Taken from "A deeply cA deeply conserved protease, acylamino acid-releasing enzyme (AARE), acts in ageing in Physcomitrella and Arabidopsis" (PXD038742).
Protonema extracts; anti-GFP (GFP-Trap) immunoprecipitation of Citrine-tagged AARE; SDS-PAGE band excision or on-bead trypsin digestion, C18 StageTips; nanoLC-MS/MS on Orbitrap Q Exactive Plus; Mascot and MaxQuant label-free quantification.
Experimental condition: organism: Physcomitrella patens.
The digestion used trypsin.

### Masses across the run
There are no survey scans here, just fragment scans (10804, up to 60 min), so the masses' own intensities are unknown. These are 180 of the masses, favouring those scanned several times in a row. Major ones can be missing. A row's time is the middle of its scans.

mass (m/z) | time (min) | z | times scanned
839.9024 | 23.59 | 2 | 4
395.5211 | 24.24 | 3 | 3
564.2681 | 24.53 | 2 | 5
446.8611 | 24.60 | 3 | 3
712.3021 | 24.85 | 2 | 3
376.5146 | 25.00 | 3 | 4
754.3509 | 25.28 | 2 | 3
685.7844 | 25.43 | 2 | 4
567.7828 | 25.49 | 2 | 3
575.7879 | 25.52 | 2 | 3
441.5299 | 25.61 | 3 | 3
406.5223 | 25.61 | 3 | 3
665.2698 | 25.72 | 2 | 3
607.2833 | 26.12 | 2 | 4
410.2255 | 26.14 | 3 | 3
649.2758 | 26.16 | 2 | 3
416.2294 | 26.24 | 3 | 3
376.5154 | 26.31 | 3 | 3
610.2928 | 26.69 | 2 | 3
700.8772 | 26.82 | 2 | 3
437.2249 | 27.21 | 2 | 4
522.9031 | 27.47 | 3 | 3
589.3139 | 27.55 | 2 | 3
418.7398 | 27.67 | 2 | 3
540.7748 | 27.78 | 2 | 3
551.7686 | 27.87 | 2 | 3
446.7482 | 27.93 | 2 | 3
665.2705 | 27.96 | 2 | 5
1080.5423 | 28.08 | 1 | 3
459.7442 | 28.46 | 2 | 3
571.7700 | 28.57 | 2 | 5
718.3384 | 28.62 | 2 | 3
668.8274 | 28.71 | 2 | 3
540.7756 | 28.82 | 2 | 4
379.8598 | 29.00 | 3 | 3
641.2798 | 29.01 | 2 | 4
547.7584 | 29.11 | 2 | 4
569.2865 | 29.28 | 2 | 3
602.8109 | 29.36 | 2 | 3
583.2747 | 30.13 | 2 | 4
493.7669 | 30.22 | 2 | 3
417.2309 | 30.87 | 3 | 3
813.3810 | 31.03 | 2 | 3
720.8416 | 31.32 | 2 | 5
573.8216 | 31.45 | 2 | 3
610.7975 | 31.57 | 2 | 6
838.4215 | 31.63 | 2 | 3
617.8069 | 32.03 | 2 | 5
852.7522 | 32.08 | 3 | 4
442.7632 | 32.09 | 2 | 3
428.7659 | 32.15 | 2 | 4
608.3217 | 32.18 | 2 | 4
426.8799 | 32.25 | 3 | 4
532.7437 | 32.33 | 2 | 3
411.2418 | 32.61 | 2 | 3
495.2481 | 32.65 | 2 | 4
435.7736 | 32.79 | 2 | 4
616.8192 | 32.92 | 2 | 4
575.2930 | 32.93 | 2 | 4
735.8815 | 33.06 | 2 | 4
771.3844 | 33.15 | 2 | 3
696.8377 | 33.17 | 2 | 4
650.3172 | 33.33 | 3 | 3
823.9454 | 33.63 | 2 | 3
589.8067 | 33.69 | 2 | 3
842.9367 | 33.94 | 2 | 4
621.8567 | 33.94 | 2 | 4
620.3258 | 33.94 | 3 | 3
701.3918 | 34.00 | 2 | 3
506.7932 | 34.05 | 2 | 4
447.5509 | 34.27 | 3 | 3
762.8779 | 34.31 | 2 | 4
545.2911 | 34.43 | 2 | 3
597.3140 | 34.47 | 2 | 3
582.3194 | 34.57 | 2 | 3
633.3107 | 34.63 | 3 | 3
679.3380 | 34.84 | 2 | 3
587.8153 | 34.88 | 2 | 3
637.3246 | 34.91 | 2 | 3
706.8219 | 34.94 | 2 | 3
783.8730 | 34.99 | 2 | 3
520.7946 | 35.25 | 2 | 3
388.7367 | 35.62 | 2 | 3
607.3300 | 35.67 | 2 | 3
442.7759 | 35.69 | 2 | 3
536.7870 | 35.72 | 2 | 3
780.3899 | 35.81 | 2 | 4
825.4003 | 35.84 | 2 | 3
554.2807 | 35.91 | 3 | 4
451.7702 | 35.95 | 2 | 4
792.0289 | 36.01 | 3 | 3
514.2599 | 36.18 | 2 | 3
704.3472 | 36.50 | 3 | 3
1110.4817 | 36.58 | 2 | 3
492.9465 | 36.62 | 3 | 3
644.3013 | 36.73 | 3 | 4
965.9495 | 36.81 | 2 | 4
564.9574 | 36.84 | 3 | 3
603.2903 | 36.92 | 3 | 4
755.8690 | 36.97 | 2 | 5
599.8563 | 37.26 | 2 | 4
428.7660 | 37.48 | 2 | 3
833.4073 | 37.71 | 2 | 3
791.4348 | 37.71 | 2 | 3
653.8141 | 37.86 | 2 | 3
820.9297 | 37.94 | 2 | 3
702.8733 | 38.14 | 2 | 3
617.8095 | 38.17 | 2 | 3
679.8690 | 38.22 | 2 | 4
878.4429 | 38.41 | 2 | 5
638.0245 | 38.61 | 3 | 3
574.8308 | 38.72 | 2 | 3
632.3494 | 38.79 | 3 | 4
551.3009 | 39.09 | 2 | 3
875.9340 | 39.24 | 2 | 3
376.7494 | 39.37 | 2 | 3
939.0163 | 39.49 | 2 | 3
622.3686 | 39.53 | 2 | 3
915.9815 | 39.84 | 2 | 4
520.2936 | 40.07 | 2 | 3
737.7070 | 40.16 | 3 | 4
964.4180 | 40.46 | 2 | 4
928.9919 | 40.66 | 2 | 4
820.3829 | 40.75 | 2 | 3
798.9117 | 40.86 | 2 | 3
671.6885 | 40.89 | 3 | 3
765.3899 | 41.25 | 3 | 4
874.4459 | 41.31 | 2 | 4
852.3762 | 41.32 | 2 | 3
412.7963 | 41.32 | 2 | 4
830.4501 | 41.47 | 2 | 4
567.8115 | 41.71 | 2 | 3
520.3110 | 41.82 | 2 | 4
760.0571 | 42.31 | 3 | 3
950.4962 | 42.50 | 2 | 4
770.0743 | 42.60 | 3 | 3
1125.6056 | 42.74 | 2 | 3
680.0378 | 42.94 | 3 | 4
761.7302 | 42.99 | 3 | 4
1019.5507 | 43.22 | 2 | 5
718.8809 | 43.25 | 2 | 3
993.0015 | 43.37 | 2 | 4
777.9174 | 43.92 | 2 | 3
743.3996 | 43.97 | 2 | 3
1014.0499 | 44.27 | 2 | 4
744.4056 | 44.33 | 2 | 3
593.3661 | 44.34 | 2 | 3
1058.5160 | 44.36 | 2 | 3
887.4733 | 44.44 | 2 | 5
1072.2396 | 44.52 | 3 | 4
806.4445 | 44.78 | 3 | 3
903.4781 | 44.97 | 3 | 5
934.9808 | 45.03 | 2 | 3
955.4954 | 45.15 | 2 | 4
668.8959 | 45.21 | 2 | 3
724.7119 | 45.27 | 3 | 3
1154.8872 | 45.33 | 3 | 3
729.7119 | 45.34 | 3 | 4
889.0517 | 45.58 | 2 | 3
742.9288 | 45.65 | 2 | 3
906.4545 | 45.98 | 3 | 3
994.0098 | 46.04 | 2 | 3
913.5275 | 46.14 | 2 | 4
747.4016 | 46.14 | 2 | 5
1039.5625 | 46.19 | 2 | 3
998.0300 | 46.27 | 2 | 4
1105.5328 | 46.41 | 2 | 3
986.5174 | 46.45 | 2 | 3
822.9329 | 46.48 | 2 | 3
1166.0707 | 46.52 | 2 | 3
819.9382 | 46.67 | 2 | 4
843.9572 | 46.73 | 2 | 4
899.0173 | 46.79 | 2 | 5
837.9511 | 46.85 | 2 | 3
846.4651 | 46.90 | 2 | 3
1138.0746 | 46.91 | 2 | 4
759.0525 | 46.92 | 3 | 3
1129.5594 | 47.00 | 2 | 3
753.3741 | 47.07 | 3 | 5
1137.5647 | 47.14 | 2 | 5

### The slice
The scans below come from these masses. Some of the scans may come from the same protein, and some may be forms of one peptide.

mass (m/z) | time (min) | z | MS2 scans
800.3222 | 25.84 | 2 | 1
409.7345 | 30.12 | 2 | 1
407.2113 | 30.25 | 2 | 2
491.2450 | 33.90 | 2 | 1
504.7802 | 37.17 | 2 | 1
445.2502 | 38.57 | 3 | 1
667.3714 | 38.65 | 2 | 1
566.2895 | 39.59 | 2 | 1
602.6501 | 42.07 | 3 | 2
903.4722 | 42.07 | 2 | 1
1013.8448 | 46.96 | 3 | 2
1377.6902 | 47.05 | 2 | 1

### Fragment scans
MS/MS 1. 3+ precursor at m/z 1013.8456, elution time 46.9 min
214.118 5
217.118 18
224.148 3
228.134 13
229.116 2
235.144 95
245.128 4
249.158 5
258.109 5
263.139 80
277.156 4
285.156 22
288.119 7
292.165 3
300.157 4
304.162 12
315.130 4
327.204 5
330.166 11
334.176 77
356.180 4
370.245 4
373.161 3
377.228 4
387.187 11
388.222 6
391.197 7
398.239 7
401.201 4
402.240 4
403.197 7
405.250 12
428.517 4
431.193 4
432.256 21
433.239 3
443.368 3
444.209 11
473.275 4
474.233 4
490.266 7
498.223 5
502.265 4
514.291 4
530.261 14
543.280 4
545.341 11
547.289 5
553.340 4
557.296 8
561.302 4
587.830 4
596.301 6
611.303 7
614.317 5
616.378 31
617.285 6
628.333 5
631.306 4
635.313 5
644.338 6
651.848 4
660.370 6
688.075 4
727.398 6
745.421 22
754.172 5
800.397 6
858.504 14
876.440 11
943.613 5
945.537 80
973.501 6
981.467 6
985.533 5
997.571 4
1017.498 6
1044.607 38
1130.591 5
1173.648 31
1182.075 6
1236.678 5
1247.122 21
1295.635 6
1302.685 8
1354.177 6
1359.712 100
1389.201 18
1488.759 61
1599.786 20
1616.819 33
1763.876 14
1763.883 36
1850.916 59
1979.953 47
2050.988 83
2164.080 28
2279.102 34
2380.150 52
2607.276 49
First choice: YVAVNLTDIAESFQEGEEVSLEALKER [99%]
From: Large ribosomal subunit protein uL15/eL18 domain-containing protein (LOC112285823, A0A2K1K7V4, Physcomitrium patens)
Identified fragments: [(214.118, "internal-VN"), (228.134, "internal-NL"), (229.116, "internal-DI"), (235.144, "a2"), (245.128, "b2-18"), (258.109, "internal-QE"), (263.139, "b2"), (285.156, "internal-AVN"), (288.119, "internal-AES"), (300.157, "internal-DIA"), (304.162, "y2"), (315.130, "internal-QEG"), (327.204, "internal-VNL"), (330.166, "internal-LTD"), (334.176, "b3"), (398.239, "internal-AVNL"), (401.201, "internal-TDIA"), (432.256, "y3"), (444.209, "internal-NLTD"), (473.275, "y8(2+)"), (514.291, "y9-17(2+)"), (530.261, "b5-17"), (545.341, "y4"), (547.289, "b5"), (616.378, "y5"), (651.848, "y11(2+)"), (660.370, "b6"), (745.421, "y6"), (800.397, "y14-17(2+)"), (858.504, "y7"), (876.440, "b8"), (945.537, "y8"), (1044.607, "y9"), (1173.648, "y10"), (1182.075, "y21-17(2+)"), (1247.122, "y22(2+)"), (1295.635, "y23-17(2+)"), (1302.685, "y11"), (1359.712, "y12"), (1389.201, "y25(2+)"), (1488.759, "y13"), (1599.786, "y14-17"), (1616.819, "y14"), (1763.883, "y15"), (1850.916, "y16"), (1979.953, "y17"), (2050.988, "y18"), (2164.080, "y19"), (2279.102, "y20"), (2380.150, "y21"), (2607.276, "y23")]

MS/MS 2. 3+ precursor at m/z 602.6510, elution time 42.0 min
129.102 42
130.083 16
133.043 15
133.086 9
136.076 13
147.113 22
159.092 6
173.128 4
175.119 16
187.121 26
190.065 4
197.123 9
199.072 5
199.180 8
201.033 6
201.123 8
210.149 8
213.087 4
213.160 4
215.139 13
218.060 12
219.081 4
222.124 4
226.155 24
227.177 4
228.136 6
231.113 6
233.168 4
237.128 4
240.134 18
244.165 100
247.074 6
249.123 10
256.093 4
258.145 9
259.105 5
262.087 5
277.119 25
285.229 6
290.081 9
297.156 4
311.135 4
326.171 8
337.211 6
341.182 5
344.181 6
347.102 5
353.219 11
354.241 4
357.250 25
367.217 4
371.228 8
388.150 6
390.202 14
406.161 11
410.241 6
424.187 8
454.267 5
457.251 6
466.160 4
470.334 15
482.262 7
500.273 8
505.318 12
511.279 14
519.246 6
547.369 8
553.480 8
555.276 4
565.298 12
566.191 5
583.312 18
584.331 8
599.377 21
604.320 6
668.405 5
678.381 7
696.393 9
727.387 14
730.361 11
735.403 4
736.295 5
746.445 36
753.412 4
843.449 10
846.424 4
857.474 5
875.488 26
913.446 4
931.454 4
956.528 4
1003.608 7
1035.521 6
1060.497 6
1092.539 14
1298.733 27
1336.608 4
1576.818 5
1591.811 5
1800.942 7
First choice: EKLETLGC[+57.0215]EFEILPK [99%]
From: Large ribosomal subunit protein uL15/eL18 domain-containing protein (LOC112285823, A0A2K1K7V4, Physcomitrium patens)
Identified fragments: [(129.102, "y1-18"), (133.043, "immonium C(cam)"), (147.113, "y1"), (226.155, "y2-18"), (240.134, "b2-18"), (244.165, "y2"), (258.145, "b2"), (326.171, "internal-LET-18"), (344.181, "internal-LET"), (347.102, "internal-GC[+57.0215]E"), (353.219, "b3-18"), (357.250, "y3"), (371.228, "b3"), (388.150, "internal-EFE-18"), (390.202, "internal-FEI"), (406.161, "internal-EFE"), (470.334, "y4"), (482.262, "b4-18"), (500.273, "b4"), (519.246, "internal-EFEI"), (566.191, "internal-C[+57.0215]EFE"), (583.312, "b5-18"), (599.377, "y5"), (696.393, "b6-18"), (746.445, "y6"), (753.412, "b7-18"), (857.474, "y7-18"), (875.488, "y7"), (913.446, "b8-18"), (931.454, "b8"), (1035.521, "y8"), (1060.497, "b9"), (1092.539, "y9"), (1336.608, "b11")]

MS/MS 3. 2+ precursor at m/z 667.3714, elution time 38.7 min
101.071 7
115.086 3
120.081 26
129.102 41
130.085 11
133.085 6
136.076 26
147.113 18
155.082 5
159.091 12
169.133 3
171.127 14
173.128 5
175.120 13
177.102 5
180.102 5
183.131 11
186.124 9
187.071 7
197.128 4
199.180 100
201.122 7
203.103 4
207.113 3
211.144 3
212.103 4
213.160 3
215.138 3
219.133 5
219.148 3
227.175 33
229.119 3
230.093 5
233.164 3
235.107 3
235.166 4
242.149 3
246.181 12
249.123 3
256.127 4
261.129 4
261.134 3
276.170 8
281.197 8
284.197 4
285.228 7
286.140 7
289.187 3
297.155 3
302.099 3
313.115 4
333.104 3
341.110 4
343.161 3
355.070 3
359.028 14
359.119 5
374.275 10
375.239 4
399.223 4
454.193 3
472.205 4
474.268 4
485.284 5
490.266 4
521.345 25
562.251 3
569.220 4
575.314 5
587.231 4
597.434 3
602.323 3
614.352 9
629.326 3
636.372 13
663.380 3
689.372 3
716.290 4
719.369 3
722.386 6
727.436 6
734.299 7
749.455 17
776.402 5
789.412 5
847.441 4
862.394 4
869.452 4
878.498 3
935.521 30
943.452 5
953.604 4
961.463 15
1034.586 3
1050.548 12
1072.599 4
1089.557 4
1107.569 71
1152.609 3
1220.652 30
First choice: ILGDGELDFKVK [99%]
From: Large ribosomal subunit protein uL15/eL18 domain-containing protein (LOC112285823, A0A2K1K7V4, Physcomitrium patens)
Identified fragments: [(120.081, "immonium F"), (129.102, "y1-18"), (130.085, "y1-17"), (147.113, "y1"), (187.071, "internal-GE"), (199.180, "a2"), (201.122, "internal-LD-28"), (227.175, "b2"), (229.119, "internal-LD"), (246.181, "y2"), (276.170, "internal-FK"), (284.197, "b3"), (286.140, "internal-LGD"), (302.099, "internal-DGE"), (343.161, "internal-LGDG"), (359.119, "internal-GDGE"), (374.275, "y3"), (375.239, "internal-FKV"), (399.223, "b4"), (490.266, "internal-DFKV"), (521.345, "y4"), (636.372, "y5"), (749.455, "y6"), (878.498, "y7"), (935.521, "y8"), (1050.548, "y9"), (1089.557, "y10-18"), (1107.569, "y10"), (1220.652, "y11")]

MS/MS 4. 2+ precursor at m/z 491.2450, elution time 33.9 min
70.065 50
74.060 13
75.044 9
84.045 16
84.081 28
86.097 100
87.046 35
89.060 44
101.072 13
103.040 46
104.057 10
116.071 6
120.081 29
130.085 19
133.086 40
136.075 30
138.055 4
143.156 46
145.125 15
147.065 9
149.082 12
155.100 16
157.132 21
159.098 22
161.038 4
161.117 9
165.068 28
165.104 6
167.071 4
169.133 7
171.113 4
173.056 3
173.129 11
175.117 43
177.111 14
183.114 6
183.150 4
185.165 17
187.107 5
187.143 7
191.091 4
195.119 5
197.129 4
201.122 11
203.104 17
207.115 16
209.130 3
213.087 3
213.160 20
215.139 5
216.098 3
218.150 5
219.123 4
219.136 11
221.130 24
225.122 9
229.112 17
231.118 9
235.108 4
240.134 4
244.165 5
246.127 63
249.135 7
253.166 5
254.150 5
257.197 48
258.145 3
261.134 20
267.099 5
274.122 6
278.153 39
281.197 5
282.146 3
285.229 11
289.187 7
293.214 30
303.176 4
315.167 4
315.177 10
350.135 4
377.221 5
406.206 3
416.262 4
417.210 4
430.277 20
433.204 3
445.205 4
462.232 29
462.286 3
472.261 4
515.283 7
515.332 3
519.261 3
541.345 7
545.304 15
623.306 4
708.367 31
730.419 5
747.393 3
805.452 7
First choice: C[+57.0215]LYDAIAR [90%]
From: CBS domain-containing protein (LOC112289047, A0A2K1JUQ9, Physcomitrium patens)
Identified fragments: [(86.097, "immonium L/I"), (136.075, "immonium Y"), (175.117, "y1"), (246.127, "a2"), (274.122, "b2"), (350.135, "internal-YDA"), (430.277, "y4"), (545.304, "y5"), (708.367, "y6")]

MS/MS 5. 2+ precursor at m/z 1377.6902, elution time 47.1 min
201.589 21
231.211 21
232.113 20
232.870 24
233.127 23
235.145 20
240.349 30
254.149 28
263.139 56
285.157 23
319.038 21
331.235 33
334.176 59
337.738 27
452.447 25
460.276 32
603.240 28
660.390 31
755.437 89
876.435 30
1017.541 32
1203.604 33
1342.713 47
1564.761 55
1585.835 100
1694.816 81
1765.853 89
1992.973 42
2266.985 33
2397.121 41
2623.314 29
Relative to scan 1, this peptide measures about 285.15 Da lighter. The peaks in common include scan 1's b2, b3 and b8. Moved by the same mass: that scan's y5 to 331.235 (y3 here), y6 to 460.276 (y4 here), y8 to 660.390 (y6 here), y11 to 1017.541 (y9 here), y13 to 1203.604 (y11 here).
First choice: YVAVNLTDIAESFQEGEEVSLEALK [90%]
From: Large ribosomal subunit protein uL15/eL18 domain-containing protein (LOC112285823, A0A2K1K7V4, Physcomitrium patens)
Identified fragments: [(235.145, "a2"), (263.139, "b2"), (285.157, "internal-AVN"), (331.235, "y3"), (334.176, "b3"), (460.276, "y4"), (660.390, "y6"), (876.435, "b8"), (1017.541, "y9"), (1203.604, "y11"), (1694.816, "y15"), (1765.853, "y16")]

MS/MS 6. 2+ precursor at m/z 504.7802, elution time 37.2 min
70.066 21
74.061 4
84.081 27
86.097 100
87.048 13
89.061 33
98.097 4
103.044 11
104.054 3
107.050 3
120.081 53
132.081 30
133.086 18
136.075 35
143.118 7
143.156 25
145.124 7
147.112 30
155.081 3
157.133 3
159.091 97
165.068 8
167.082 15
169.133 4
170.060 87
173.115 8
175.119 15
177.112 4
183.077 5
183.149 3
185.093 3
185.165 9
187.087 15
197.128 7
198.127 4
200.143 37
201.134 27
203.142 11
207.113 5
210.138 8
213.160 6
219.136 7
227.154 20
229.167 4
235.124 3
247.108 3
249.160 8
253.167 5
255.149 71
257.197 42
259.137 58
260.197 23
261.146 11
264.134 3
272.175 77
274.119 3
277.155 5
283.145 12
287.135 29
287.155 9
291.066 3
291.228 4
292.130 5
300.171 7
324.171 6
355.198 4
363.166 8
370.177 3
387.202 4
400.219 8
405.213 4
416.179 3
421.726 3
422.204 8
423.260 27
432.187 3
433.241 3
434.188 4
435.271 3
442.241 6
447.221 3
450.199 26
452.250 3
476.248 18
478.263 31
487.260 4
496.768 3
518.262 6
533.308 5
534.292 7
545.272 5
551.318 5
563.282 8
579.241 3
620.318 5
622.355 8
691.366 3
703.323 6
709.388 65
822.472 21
First choice: WLSAQYLK [99%]
From: Large ribosomal subunit protein uL15/eL18 domain-containing protein (LOC112285823, A0A2K1K7V4, Physcomitrium patens)
Identified fragments: [(84.081, "immonium K-17"), (86.097, "immonium L/I"), (136.075, "immonium Y"), (147.112, "y1"), (159.091, "immonium W"), (260.197, "y2"), (272.175, "a2"), (287.135, "internal-SAQ"), (300.171, "b2"), (355.198, "y6(2+)"), (363.166, "internal-AQY"), (387.202, "b3"), (400.219, "internal-LSAQ"), (405.213, "internal-QYL"), (423.260, "y3"), (450.199, "internal-SAQY"), (476.248, "internal-AQYL"), (533.308, "y4-18"), (534.292, "y4-17"), (551.318, "y4"), (622.355, "y5"), (709.388, "y6"), (822.472, "y7")]

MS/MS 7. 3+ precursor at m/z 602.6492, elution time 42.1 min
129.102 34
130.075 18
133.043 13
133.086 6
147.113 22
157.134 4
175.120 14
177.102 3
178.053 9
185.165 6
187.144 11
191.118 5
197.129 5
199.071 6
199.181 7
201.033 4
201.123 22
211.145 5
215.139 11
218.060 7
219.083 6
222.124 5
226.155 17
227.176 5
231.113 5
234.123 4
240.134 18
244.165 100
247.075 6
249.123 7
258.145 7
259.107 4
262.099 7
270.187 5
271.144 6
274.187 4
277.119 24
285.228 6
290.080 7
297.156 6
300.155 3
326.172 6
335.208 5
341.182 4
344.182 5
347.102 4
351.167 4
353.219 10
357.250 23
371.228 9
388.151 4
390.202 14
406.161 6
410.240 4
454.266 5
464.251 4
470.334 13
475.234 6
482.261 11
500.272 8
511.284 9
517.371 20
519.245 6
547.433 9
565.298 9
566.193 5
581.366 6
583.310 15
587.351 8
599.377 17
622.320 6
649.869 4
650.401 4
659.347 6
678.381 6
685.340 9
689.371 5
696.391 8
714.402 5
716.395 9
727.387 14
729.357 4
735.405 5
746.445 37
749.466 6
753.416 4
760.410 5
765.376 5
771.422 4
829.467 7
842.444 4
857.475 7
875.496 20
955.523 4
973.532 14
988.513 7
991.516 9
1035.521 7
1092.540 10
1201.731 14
The same precursor as scan 2 and at about the same time. Recurring here: that scan's y2, y3, y4, y5, y6, y7, y8 and y9.
First choice: EKLETLGC[+57.0215]EFEILPK [99%]
From: Large ribosomal subunit protein uL15/eL18 domain-containing protein (LOC112285823, A0A2K1K7V4, Physcomitrium patens)
Identified fragments: [(129.102, "y1-18"), (133.043, "immonium C(cam)"), (147.113, "y1"), (226.155, "y2-18"), (240.134, "b2-18"), (244.165, "y2"), (258.145, "b2"), (326.172, "internal-LET-18"), (344.182, "internal-LET"), (347.102, "internal-GC[+57.0215]E"), (353.219, "b3-18"), (357.250, "y3"), (371.228, "b3"), (388.151, "internal-EFE-18"), (390.202, "internal-FEI"), (406.161, "internal-EFE"), (470.334, "y4"), (482.261, "b4-18"), (500.272, "b4"), (519.245, "internal-EFEI"), (566.193, "internal-C[+57.0215]EFE"), (581.366, "y5-18"), (583.310, "b5-18"), (599.377, "y5"), (696.391, "b6-18"), (714.402, "b6"), (746.445, "y6"), (753.416, "b7-18"), (771.422, "b7"), (857.475, "y7-18"), (875.496, "y7"), (1035.521, "y8"), (1092.540, "y9")]

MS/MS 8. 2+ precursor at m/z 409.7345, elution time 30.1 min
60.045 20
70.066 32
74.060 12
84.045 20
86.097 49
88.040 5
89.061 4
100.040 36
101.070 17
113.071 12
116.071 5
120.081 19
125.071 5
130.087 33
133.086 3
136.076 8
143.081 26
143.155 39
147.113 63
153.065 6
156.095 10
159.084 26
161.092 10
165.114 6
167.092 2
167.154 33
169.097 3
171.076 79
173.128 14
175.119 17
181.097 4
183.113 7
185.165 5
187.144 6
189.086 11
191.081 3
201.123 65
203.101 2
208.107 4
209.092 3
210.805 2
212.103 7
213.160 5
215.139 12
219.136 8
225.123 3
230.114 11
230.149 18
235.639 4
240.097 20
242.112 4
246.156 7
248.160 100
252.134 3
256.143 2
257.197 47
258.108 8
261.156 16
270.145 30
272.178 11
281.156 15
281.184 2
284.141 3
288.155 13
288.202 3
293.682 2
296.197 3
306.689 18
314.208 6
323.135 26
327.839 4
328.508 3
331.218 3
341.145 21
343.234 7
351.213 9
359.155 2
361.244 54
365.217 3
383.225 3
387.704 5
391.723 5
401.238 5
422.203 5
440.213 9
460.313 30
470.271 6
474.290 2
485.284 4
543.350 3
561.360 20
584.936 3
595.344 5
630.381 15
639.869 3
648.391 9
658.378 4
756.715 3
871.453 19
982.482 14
First choice: no peptide assigned

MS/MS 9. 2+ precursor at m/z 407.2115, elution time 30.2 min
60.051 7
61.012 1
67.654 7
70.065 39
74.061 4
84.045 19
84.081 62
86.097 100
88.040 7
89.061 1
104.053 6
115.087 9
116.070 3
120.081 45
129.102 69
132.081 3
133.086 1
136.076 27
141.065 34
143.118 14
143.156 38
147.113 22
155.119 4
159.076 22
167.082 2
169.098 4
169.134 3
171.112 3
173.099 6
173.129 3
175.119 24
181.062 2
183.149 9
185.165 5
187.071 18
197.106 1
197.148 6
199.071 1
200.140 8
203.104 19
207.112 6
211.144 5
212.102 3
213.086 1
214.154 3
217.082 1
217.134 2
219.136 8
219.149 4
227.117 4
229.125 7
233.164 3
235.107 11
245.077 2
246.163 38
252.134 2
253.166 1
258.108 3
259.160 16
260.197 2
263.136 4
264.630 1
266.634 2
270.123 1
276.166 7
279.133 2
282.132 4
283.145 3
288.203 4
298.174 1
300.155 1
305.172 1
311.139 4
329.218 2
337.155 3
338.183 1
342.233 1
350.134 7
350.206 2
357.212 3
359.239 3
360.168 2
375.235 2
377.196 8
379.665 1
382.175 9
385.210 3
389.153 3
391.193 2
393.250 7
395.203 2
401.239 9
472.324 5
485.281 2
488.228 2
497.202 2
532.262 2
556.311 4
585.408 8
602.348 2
First choice: ADAYFVK [80%]
From: Large ribosomal subunit protein uL15/eL18 domain-containing protein (LOC112285823, A0A2K1K7V4, Physcomitrium patens), if the peptide is right
Identified fragments: [(84.081, "immonium K-17"), (88.040, "immonium D"), (120.081, "immonium F"), (129.102, "y1-18"), (136.076, "immonium Y"), (147.113, "y1"), (159.076, "a2"), (187.071, "b2"), (258.108, "b3"), (393.250, "y3"), (556.311, "y4")]

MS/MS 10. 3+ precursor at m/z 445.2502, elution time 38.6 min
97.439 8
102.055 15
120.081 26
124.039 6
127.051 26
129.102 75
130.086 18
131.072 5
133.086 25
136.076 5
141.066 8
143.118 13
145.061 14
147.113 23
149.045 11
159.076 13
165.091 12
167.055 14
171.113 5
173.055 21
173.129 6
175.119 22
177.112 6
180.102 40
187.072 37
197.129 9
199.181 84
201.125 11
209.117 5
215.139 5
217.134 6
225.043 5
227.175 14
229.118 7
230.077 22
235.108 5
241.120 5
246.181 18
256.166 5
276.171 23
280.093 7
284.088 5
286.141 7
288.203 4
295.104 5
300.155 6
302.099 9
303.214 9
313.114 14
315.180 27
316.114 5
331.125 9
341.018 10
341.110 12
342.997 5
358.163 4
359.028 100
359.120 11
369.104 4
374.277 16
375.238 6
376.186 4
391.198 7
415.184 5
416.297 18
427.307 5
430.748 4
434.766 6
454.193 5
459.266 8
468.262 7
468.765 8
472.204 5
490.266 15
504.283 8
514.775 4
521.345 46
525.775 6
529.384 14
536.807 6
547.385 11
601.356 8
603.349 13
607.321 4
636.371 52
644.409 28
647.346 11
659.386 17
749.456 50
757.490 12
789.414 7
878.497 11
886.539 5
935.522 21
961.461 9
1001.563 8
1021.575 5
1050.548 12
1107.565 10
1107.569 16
The same neutral mass as scan 3, at another charge and at about the same time. The peaks in common include that scan's y3, y4, y5, y6, y7, y8, y9 and y10.
First choice: ILGDGELDFKVK [99%]
From: Large ribosomal subunit protein uL15/eL18 domain-containing protein (LOC112285823, A0A2K1K7V4, Physcomitrium patens)
Identified fragments: [(102.055, "immonium E"), (120.081, "immonium F"), (129.102, "y1-18"), (130.086, "y1-17"), (147.113, "y1"), (199.181, "a2"), (227.175, "b2"), (230.077, "internal-GDG"), (246.181, "y2"), (284.088, "internal-DGE-18"), (286.141, "internal-LGD"), (300.155, "internal-GEL"), (302.099, "internal-DGE"), (358.163, "internal-ELD"), (359.120, "internal-GDGE"), (374.277, "y3"), (375.238, "internal-FKV"), (376.186, "internal-LDF"), (391.198, "internal-DFK"), (415.184, "internal-DGEL"), (430.748, "y7-18(2+)"), (468.262, "y8(2+)"), (490.266, "internal-DFKV"), (504.283, "internal-LDFK"), (521.345, "y4"), (525.775, "y9(2+)"), (636.371, "y5"), (749.456, "y6"), (878.497, "y7"), (935.522, "y8"), (1050.548, "y9"), (1107.569, "y10")]

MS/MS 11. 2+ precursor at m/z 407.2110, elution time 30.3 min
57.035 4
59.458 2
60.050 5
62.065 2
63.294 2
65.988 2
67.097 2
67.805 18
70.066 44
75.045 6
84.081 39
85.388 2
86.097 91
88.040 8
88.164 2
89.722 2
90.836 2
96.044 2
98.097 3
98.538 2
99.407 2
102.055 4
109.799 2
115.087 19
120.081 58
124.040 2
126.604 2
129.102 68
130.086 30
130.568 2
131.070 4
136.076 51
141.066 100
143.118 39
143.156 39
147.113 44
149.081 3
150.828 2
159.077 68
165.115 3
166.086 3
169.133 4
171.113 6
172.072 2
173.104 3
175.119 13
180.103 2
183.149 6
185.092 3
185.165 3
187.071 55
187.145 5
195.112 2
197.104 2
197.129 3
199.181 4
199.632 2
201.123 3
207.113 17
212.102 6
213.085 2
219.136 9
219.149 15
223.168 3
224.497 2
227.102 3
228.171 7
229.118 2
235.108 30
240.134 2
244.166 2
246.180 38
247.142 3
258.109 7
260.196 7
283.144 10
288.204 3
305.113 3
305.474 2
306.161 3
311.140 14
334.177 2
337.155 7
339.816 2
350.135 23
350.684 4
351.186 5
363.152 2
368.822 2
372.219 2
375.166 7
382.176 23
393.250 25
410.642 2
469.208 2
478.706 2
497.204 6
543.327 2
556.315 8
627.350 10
First choice: ADAYFVK [99%]
From: Large ribosomal subunit protein uL15/eL18 domain-containing protein (LOC112285823, A0A2K1K7V4, Physcomitrium patens)
Identified fragments: [(84.081, "immonium K-17"), (88.040, "immonium D"), (120.081, "immonium F"), (129.102, "y1-18"), (130.086, "y1-17"), (136.076, "immonium Y"), (147.113, "y1"), (159.077, "a2"), (187.071, "b2"), (228.171, "y2-18"), (246.180, "y2"), (258.109, "b3"), (350.135, "internal-DAY"), (382.176, "internal-AYF"), (393.250, "y3"), (497.204, "internal-DAYF"), (556.315, "y4"), (627.350, "y5")]

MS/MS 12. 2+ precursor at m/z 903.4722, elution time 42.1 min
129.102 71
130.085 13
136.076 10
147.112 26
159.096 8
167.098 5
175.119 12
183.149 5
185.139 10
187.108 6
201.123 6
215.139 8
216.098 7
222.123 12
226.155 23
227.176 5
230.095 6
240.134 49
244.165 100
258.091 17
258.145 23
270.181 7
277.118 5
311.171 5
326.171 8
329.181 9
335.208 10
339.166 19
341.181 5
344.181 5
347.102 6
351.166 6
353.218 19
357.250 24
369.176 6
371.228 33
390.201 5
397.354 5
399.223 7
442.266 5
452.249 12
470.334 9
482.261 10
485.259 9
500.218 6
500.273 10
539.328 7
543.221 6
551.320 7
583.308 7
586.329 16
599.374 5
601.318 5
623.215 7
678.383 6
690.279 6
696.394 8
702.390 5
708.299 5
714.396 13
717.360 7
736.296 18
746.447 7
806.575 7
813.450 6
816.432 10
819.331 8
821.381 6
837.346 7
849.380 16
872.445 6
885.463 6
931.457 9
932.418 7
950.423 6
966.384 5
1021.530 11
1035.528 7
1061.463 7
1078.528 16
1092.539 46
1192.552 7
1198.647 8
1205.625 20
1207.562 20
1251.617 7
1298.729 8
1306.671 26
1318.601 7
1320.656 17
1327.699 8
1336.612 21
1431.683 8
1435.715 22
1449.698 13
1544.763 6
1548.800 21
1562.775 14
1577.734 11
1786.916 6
The same neutral mass as scan 2, in a different charge state and at about the same time. Recurring here: scan 2's y1, y2, y3, y4, y5, y6, y8 and y9.
First choice: EKLETLGC[+57.0215]EFEILPK [99%]
From: Large ribosomal subunit protein uL15/eL18 domain-containing protein (LOC112285823, A0A2K1K7V4, Physcomitrium patens)
Identified fragments: [(129.102, "y1-18"), (130.085, "y1-17"), (147.112, "y1"), (215.139, "internal-TL"), (226.155, "y2-18"), (227.176, "internal-IL"), (240.134, "b2-18"), (244.165, "y2"), (258.145, "b2"), (277.118, "internal-EF"), (326.171, "internal-LET-18"), (344.181, "internal-LET"), (347.102, "internal-GC[+57.0215]E"), (353.218, "b3-18"), (357.250, "y3"), (371.228, "b3"), (390.201, "internal-FEI"), (470.334, "y4"), (482.261, "b4-18"), (500.273, "b4"), (583.308, "b5-18"), (599.374, "y5"), (601.318, "b5"), (696.394, "b6-18"), (714.396, "b6"), (746.447, "y6"), (931.457, "b8"), (1035.528, "y8"), (1092.539, "y9"), (1205.625, "y10"), (1207.562, "b10"), (1306.671, "y11"), (1318.601, "b11-18"), (1336.612, "b11"), (1431.683, "b12-18"), (1435.715, "y12"), (1449.698, "b12"), (1544.763, "b13-18"), (1548.800, "y13"), (1562.775, "b13")]

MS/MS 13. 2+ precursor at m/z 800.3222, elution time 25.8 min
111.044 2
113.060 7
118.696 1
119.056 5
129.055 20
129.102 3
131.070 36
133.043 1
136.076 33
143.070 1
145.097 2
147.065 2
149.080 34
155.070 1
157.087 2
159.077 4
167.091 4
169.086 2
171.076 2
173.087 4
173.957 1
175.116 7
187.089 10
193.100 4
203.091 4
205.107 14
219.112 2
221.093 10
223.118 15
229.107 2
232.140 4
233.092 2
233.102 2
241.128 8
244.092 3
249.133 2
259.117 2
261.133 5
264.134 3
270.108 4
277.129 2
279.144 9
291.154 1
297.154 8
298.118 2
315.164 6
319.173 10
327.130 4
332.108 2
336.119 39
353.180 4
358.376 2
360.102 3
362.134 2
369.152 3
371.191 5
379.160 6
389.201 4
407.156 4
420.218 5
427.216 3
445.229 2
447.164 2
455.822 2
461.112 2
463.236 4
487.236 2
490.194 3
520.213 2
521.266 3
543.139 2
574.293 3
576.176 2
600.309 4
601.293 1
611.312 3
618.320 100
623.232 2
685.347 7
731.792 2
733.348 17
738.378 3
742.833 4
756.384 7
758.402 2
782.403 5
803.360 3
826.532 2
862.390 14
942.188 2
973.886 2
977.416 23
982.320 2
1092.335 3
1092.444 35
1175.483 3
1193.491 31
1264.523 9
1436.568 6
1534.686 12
First choice: YGDATDDEDPTTSGR [99%]
From: Uncharacterized protein (LOC112287577, A0A7I4EYY2, Physcomitrium patens)
Identified fragments: [(136.076, "immonium Y"), (175.116, "y1"), (193.100, "a2"), (221.093, "b2"), (232.140, "y2"), (244.092, "internal-GDA"), (319.173, "y3"), (332.108, "internal-TDD"), (336.119, "b3"), (360.102, "internal-DDE"), (379.160, "a4"), (407.156, "b4"), (420.218, "y4"), (490.194, "b5-18"), (521.266, "y5"), (600.309, "y6-18"), (601.293, "y6-17"), (618.320, "y6"), (623.232, "b6"), (733.348, "y7"), (862.390, "y8"), (977.416, "y9"), (982.320, "b9"), (1092.444, "y10"), (1175.483, "y11-18"), (1193.491, "y11"), (1264.523, "y12"), (1436.568, "y14")]

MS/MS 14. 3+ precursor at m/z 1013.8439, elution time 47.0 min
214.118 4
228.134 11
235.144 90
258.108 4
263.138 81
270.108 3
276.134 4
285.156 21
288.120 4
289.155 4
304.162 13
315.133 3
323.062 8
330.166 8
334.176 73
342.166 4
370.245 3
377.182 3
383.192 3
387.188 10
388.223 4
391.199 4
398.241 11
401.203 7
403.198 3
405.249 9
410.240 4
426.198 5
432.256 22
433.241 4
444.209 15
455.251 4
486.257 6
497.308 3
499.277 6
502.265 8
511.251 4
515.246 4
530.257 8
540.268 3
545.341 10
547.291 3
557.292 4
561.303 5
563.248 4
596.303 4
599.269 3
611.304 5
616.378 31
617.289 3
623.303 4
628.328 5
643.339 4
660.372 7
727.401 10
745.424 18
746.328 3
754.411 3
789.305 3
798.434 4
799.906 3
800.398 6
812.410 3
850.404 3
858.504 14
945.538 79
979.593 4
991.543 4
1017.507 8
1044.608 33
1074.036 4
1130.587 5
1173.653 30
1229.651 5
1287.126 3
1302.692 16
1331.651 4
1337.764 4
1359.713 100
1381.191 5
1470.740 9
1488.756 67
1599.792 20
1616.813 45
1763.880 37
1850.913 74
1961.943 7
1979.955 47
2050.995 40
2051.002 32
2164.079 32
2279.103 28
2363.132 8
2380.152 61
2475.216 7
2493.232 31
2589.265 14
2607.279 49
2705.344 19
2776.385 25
Same precursor as scan 1 and at about the same time. Shared peaks include scan 1's y15, y16, y17, y18, y19, y20, y21 and y23.
First choice: YVAVNLTDIAESFQEGEEVSLEALKER [99%]
From: Large ribosomal subunit protein uL15/eL18 domain-containing protein (LOC112285823, A0A2K1K7V4, Physcomitrium patens)
Identified fragments: [(214.118, "internal-VN"), (228.134, "internal-NL"), (235.144, "a2"), (258.108, "internal-QE"), (263.138, "b2"), (270.108, "internal-AES-18"), (276.134, "internal-FQ"), (285.156, "internal-AVN"), (288.120, "internal-AES"), (304.162, "y2"), (315.133, "internal-QEG"), (330.166, "internal-LTD"), (334.176, "b3"), (398.241, "internal-AVNL"), (401.203, "internal-TDIA"), (405.249, "a4"), (432.256, "y3"), (433.241, "b4"), (444.209, "internal-NLTD"), (530.257, "b5-17"), (545.341, "y4"), (547.291, "b5"), (616.378, "y5"), (643.339, "b6-17"), (660.372, "b6"), (745.424, "y6"), (799.906, "y14-18(2+)"), (800.398, "y14-17(2+)"), (858.504, "y7"), (945.538, "y8"), (1044.608, "y9"), (1074.036, "y19-17(2+)"), (1173.653, "y10"), (1302.692, "y11"), (1359.713, "y12"), (1470.740, "y13-18"), (1488.756, "y13"), (1599.792, "y14-17"), (1616.813, "y14"), (1763.880, "y15"), (1850.913, "y16"), (1961.943, "y17-18"), (1979.955, "y17"), (2050.995, "y18"), (2164.079, "y19"), (2279.103, "y20"), (2363.132, "y21-17"), (2380.152, "y21"), (2475.216, "y22-18"), (2493.232, "y22"), (2589.265, "y23-18"), (2607.279, "y23")]

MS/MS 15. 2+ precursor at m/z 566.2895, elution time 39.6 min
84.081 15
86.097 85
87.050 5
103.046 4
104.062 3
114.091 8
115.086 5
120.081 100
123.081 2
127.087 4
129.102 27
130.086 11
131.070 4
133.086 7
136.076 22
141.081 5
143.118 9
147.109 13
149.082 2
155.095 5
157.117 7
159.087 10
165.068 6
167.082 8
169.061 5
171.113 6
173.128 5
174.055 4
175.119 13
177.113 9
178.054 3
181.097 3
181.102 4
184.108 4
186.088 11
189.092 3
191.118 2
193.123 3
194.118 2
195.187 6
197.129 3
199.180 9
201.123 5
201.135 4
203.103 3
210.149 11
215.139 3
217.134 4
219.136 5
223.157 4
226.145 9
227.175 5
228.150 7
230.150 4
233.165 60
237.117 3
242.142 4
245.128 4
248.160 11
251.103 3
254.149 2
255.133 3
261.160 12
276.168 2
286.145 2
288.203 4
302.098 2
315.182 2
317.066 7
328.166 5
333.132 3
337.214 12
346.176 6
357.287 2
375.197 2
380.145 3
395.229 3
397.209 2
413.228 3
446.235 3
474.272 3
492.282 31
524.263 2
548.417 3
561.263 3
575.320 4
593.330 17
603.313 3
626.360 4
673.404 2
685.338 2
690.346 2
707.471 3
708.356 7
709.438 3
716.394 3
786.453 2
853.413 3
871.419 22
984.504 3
First choice: FLYDTPFTK [99%]
From: Uncharacterized protein (LOC112287577, A0A7I4EYY2, Physcomitrium patens)
Identified fragments: [(84.081, "immonium K-17"), (86.097, "immonium L/I"), (120.081, "immonium F"), (129.102, "y1-18"), (130.086, "y1-17"), (136.076, "immonium Y"), (217.134, "internal-PF-28"), (230.150, "y2-18"), (233.165, "a2"), (245.128, "internal-PF"), (248.160, "y2"), (261.160, "b2"), (328.166, "internal-TPF-18"), (346.176, "internal-TPF"), (380.145, "internal-YDT"), (395.229, "y3"), (474.272, "y4-18"), (492.282, "y4"), (575.320, "y5-18"), (593.330, "y5"), (690.346, "y6-18"), (708.356, "y6"), (853.413, "y7-18"), (871.419, "y7"), (984.504, "y8")]

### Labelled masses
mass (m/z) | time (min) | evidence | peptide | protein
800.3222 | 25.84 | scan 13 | YGDATDDEDPTTSGR | Uncharacterized protein (A0A7I4EYY2)
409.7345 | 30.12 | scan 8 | unknown | -
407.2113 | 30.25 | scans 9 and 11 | ADAYFVK | Large ribosomal subunit protein uL15/eL18 domain-containing protein (A0A2K1K7V4)
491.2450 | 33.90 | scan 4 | C[+57.0215]LYDAIAR | CBS domain-containing protein (A0A2K1JUQ9)
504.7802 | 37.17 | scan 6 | WLSAQYLK | Large ribosomal subunit protein uL15/eL18 domain-containing protein (A0A2K1K7V4)
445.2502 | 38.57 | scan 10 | ILGDGELDFKVK | Large ribosomal subunit protein uL15/eL18 domain-containing protein (A0A2K1K7V4)
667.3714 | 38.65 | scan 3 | ILGDGELDFKVK | Large ribosomal subunit protein uL15/eL18 domain-containing protein (A0A2K1K7V4)
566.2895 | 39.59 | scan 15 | FLYDTPFTK | Uncharacterized protein (A0A7I4EYY2)
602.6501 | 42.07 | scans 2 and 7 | EKLETLGC[+57.0215]EFEILPK | Large ribosomal subunit protein uL15/eL18 domain-containing protein (A0A2K1K7V4)
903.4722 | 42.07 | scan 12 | EKLETLGC[+57.0215]EFEILPK | Large ribosomal subunit protein uL15/eL18 domain-containing protein (A0A2K1K7V4)
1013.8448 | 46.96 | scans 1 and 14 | YVAVNLTDIAESFQEGEEVSLEALKER | Large ribosomal subunit protein uL15/eL18 domain-containing protein (A0A2K1K7V4)
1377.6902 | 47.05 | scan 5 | YVAVNLTDIAESFQEGEEVSLEALK | Large ribosomal subunit protein uL15/eL18 domain-containing protein (A0A2K1K7V4)

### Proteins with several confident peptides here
- Scans 1, 2, 3, 5, 6, 7, 10, 11, 12 and 14: 6 peptides of Large ribosomal subunit protein uL15/eL18 domain-containing protein (LOC112285823, A0A2K1K7V4, Physcomitrium patens). These scans cover residues 156-182, 198-209, 221-235, 239-246 and 251-257 of its 263 residues. Scan 9 may belong here too.
- Scans 13 and 15: 2 peptides of Uncharacterized protein (LOC112287577, A0A7I4EYY2, Physcomitrium patens). These scans cover residues 117-131 and 1728-1736 of its 1910 residues.